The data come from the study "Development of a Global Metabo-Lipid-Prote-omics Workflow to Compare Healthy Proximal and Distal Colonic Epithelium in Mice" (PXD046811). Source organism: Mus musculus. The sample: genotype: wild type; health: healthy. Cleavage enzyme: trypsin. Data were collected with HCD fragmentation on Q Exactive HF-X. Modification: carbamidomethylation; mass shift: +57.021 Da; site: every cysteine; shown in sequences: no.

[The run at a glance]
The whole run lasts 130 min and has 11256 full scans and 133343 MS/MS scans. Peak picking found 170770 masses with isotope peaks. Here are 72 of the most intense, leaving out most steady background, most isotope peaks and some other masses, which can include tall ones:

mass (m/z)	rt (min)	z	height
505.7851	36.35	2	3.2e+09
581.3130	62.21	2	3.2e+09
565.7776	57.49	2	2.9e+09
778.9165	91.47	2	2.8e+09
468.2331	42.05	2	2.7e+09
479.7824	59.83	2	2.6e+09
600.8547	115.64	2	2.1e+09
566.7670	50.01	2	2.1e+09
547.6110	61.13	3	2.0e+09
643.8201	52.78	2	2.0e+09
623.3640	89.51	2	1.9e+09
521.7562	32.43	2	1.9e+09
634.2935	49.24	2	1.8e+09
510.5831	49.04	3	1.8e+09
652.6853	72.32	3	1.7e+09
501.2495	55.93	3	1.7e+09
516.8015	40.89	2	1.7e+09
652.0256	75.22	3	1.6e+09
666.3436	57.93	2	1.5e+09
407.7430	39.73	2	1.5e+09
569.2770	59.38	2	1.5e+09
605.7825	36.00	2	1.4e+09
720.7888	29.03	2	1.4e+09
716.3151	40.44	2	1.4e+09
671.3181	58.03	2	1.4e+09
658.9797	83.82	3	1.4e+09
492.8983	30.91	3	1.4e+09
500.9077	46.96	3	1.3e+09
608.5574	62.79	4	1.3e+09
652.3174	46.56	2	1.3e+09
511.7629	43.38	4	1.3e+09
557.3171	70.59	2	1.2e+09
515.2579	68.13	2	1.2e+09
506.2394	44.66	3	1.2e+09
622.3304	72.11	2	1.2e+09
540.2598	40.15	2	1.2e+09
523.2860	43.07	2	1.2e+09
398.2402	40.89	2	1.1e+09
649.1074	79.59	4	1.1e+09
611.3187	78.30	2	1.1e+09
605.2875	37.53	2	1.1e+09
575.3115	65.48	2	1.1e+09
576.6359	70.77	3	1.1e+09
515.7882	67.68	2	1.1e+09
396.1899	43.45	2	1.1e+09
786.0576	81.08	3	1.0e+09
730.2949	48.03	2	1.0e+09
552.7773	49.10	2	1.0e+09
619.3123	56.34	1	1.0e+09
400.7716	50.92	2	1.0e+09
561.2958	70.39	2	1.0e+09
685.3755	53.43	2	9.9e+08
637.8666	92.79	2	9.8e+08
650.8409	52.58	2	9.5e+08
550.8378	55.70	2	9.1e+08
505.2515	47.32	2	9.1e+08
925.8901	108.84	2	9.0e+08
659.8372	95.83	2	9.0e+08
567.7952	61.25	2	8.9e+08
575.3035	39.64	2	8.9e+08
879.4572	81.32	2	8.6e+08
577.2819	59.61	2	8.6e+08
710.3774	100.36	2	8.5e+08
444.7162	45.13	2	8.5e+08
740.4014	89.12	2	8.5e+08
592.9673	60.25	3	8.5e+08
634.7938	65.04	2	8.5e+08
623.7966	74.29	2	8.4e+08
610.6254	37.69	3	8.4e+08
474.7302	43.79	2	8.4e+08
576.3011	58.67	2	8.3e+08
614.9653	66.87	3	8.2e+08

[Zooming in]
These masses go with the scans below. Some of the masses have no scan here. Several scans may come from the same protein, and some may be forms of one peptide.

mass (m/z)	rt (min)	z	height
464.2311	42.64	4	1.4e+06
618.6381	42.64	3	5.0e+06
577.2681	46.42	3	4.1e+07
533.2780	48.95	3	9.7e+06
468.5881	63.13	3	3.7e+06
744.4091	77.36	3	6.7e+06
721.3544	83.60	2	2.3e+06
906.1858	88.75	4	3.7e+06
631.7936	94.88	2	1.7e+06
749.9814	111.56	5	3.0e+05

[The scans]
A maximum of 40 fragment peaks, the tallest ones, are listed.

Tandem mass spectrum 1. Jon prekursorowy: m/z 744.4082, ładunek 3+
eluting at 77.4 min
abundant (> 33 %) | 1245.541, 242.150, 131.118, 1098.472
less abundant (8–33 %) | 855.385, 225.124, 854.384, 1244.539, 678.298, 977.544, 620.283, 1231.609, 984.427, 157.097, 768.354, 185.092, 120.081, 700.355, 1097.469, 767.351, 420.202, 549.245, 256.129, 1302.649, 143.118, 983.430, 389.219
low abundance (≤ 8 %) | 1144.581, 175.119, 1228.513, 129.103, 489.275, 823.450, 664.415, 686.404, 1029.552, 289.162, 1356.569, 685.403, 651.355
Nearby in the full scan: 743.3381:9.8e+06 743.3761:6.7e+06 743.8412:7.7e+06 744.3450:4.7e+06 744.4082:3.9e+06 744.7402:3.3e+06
Leading candidate: AVSSLQPSQSGVLPTDPVHAIK (0.60)
Protein: Supervillin (Svil, Q8K4L3), if the peptide is right
Labelled peaks: 129.103: y1-H2O | 143.118: a2 | 489.275: y9 2+ | 664.415: y6 | 823.450: y16 2+ | 977.544: y9
Likely interfering peptide: IQFNESFAEMNR, charge 2, m/z 743.34; its peaks: 175.119: y1 | 242.150: b2 | 289.162: y2 | 389.219: b3 | 420.202: y3 | 549.245: y4 | 620.283: y5 | 767.351: y6 | 854.384: y7 | 983.430: y8 | 1097.469: y9 | 1244.539: y10

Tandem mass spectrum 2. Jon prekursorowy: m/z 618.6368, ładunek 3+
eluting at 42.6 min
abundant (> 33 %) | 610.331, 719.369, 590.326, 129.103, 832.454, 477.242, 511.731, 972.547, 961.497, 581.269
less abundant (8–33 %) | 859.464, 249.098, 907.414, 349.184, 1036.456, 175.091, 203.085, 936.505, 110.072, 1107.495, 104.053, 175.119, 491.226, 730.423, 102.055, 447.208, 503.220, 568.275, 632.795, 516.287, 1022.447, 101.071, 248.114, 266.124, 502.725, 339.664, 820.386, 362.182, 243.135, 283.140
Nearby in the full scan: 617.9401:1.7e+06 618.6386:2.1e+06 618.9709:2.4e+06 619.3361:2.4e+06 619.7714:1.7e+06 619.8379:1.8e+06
Leading candidate: HKDEAPSQELELQSSR (0.99)
Protein: Supervillin (Svil, Q8K4L3)
Labelled peaks: 101.071: imm Q | 102.055: imm E | 110.072: imm H | 175.119: y1 | 243.135: int(EL) | 339.664: b6 2+ | 349.184: y3 | 447.208: b8 2+ | 477.242: y4 | 502.725: b9-H2O 2+ | 503.220: b9-NH3 2+ | 511.731: b9 2+ | 568.275: b10 2+ | 581.269: b5 | 590.326: y5 | 632.795: b11 2+ | 719.369: y6 | 832.454: y7 | 961.497: y8 | 1022.447: b9
Likely interfering peptide: QHLEITGGQVR, charge 2, m/z 619.34; its peaks: 266.124: b2 | 516.287: y5 | 730.423: y7 | 859.464: y8 | 972.547: y9

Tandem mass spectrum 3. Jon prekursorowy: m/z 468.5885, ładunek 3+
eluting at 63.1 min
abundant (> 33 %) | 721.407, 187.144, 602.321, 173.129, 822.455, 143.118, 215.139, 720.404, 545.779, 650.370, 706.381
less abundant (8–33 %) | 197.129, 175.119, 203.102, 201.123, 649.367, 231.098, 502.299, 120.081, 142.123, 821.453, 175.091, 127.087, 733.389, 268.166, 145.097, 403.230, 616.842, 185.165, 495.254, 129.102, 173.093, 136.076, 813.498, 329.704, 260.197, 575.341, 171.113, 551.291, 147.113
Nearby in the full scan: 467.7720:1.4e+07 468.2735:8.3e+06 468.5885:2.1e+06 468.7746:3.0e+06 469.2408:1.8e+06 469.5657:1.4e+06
Leading candidate: SLLTSEDDRLVR (0.90)
Protein: Supervillin (Svil, Q8K4L3)
Labelled peaks: 173.129: a2 | 175.119: y1 | 201.123: b2 | 329.704: y5 2+ | 495.254: y8 2+ | 545.779: y9 2+ | 602.321: y10 2+
Likely interfering peptide: ITAFVVER, charge 2, m/z 467.77; its peaks: 215.139: b2 | 403.230: y3 | 502.299: y4 | 649.367: y5 | 720.404: y6 | 821.453: y7

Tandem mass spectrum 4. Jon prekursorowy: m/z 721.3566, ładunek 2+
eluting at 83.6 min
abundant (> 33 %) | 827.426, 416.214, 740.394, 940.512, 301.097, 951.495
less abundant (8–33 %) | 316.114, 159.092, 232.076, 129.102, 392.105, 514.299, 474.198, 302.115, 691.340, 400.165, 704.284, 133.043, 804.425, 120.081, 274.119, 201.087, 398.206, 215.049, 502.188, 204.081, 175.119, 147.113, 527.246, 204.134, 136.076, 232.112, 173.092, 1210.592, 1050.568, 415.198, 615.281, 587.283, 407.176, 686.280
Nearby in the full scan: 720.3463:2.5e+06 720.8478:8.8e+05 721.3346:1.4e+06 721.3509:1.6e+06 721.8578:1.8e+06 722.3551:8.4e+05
Leading candidate: AEDWLSPEPLER (0.90)
Protein: Supervillin (Svil, Q8K4L3)
Labelled peaks: 159.092: imm W | 173.092: a2 | 175.119: y1 | 201.087: b2 | 316.114: b3 | 415.198: int(DWL) | 514.299: y4 | 587.283: a5 | 615.281: b5 | 740.394: y6 | 827.426: y7 | 940.512: y8

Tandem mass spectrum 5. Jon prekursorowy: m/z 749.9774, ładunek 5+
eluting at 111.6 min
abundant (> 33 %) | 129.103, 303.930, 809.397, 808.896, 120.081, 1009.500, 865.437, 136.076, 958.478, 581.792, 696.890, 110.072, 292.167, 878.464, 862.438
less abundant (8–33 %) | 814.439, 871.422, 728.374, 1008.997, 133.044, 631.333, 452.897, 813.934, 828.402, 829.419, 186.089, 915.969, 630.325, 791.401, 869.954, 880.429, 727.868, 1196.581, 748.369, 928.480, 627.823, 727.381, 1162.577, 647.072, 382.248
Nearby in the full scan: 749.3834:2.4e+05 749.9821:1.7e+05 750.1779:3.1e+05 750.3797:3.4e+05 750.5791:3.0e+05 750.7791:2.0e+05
Leading candidate: YKAADEEKINPPPYLTCESFPHAVDHILQHLL (0.90)
Protein: Haloacid dehalogenase-like hydrolase domain-containing protein 2 (Hdhd2, Q3UGR5)
Labelled peaks: 110.072: imm H | 120.081: imm F | 133.044: imm C(cam) | 136.076: imm Y | 292.167: b2 | 382.248: y3 | 452.897: b12 3+ | 581.792: b10 2+ | 630.325: b11 2+ | 696.890: y12 2+ | 727.381: b13 2+ | 808.896: b14 2+ | 809.397: b14 2+ isotope | 813.934: y14 2+ | 814.439: y14 2+ isotope | 865.437: b15 2+ | 869.954: y15-NH3 2+ | 878.464: y15 2+ | 915.969: b16 2+ | 958.478: y16 2+ | 1008.997: y17 2+ | 1009.500: y17 2+ isotope | 1162.577: b10

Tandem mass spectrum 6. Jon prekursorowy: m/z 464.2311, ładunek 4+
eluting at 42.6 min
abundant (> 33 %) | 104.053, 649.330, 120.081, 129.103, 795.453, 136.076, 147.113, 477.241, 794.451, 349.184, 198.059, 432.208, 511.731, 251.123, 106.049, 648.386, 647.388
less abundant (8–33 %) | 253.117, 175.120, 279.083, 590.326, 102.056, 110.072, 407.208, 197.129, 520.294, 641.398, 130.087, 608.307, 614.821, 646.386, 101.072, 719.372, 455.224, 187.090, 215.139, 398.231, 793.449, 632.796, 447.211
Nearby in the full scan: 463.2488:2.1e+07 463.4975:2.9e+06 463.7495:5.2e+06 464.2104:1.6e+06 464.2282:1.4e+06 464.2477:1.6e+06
Same neutral mass as scan 2, in a different charge state and at about the same time. Shared peaks include that scan's b8 2+, b9 2+, b11 2+, y1, y3, y4, y5 and y6.
Leading candidate: HKDEAPSQELELQSSR (0.90)
Protein: Supervillin (Svil, Q8K4L3)
Labelled peaks: 101.072: imm Q | 102.056: imm E | 110.072: imm H | 175.120: y1 | 349.184: y3 | 447.211: b8 2+ | 477.241: y4 | 511.731: b9 2+ | 590.326: y5 | 632.796: b11 2+ | 719.372: y6

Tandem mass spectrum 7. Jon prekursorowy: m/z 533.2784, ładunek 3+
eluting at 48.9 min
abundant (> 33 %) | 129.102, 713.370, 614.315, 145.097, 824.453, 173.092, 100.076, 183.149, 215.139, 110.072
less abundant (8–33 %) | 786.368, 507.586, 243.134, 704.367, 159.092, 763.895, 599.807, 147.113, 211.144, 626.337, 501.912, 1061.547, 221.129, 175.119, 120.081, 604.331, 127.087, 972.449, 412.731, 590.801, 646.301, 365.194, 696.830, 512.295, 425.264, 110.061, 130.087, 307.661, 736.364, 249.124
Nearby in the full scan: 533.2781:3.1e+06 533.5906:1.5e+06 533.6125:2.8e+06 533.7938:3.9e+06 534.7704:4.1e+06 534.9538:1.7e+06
Leading candidate: ATGGLHTQEVEQSLK (0.90)
Protein: Supervillin (Svil, Q8K4L3)
Labelled peaks: 110.072: imm H | 129.102: y1-H2O | 130.087: y1-NH3 | 145.097: a2 | 147.113: y1 | 173.092: b2 | 365.194: int(GGLH) | 590.801: y10-H2O 2+ | 599.807: y10 2+ | 604.331: y5 | 704.367: y13-H2O 2+ | 713.370: y13 2+ | 763.895: y14 2+ | 1061.547: y9

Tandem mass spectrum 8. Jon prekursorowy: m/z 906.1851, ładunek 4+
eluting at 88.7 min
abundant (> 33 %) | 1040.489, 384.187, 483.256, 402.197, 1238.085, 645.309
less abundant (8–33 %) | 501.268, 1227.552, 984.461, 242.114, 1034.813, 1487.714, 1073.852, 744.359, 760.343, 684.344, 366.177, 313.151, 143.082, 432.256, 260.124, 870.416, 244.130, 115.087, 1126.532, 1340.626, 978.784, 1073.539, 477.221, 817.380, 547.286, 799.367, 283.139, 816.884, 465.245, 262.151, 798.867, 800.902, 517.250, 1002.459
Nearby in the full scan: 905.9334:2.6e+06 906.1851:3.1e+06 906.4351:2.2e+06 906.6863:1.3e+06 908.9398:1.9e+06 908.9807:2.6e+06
Leading candidate: no reliable match

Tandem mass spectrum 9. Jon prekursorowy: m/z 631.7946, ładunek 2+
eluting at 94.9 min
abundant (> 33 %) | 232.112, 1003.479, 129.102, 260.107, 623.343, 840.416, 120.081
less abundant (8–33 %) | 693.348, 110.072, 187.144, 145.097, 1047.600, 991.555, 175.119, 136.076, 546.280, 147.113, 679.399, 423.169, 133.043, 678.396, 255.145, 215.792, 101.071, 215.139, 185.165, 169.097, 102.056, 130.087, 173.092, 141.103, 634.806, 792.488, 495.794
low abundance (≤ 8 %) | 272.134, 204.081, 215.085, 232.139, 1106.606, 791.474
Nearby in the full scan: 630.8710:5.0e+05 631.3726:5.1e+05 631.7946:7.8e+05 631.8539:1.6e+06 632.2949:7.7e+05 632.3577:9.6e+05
Leading candidate: CVYFFWQGR (0.99)
Protein: Supervillin (Svil, Q8K4L3)
Labelled peaks: 101.071: imm Q | 120.081: imm F | 133.043: a1 | 136.076: imm Y | 175.119: y1 | 232.112: a2 | 232.139: y2 | 260.107: b2 | 423.169: b3 | 546.280: y4 | 693.348: y5 | 840.416: y6 | 1003.479: y7

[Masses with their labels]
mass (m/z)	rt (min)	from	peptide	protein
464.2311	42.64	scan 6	HKDEAPSQELELQSSR	Svil
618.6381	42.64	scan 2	HKDEAPSQELELQSSR	Svil
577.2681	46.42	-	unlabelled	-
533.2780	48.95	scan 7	ATGGLHTQEVEQSLK	Svil
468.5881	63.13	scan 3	SLLTSEDDRLVR	Svil
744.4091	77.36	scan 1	AVSSLQPSQSGVLPTDPVHAIK (uncertain)	Svil, if the peptide is right
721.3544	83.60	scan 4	AEDWLSPEPLER	Svil
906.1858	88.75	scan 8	unlabelled	-
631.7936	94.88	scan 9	CVYFFWQGR	Svil
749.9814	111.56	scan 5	YKAADEEKINPPPYLTCESFPHAVDHILQHLL	Hdhd2

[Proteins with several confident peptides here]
- Scans 2, 3, 4, 6, 7 and 9: 5 peptides of Supervillin (Svil, Q8K4L3). These scans cover residues 407-418, 422-433, 523-538, 1112-1126 and 1767-1775 of its 2170 residues. Scan 1 may belong here too.